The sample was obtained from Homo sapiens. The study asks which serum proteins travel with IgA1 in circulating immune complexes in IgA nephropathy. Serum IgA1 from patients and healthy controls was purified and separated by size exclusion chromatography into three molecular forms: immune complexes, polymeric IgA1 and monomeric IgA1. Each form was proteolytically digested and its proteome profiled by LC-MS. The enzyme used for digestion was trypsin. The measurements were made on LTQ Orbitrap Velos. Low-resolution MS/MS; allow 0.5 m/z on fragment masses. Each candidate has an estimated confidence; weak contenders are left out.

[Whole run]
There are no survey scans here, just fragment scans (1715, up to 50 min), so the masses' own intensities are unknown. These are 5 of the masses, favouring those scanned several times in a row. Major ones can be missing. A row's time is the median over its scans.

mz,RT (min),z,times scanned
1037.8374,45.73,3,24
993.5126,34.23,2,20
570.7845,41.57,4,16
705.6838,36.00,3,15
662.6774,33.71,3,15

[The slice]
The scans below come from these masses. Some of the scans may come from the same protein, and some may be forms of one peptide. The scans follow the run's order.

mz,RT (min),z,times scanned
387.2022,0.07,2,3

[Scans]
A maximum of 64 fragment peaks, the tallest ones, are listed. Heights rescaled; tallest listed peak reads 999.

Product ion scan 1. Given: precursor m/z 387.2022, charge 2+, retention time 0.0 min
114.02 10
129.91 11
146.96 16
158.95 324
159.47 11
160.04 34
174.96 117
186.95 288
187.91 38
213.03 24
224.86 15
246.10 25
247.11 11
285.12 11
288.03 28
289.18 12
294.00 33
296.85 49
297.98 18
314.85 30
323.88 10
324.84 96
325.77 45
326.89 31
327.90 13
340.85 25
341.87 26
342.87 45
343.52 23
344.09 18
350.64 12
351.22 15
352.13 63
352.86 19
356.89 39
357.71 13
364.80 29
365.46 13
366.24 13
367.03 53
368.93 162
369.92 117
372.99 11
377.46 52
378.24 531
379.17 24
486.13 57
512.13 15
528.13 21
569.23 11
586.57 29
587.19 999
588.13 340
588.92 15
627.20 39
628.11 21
Candidates, best first: {"SVTCHVK": "95%"}
Source protein: Immunoglobulin heavy constant alpha 1 (IGHA1, P01876) (or a close relative)
Peak annotations: 587.19 (y5); 378.24 (prec-H2O(2+)); 588.13 (y5 M+1); 158.95 (a2); 186.95 (b2); 486.13 (y4); 627.20 (b6); 288.03 (b3); 246.10 (y2); 628.11 (b6 M+1); 528.13 (b5)

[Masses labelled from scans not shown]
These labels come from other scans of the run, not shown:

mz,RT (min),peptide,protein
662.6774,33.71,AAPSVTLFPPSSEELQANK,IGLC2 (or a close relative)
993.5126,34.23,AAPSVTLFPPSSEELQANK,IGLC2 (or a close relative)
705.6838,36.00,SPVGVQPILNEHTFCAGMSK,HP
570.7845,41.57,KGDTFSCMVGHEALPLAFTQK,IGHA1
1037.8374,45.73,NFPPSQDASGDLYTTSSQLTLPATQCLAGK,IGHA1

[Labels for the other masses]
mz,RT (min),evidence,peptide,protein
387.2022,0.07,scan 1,SVTCHVK,IGHA1 (or a close relative)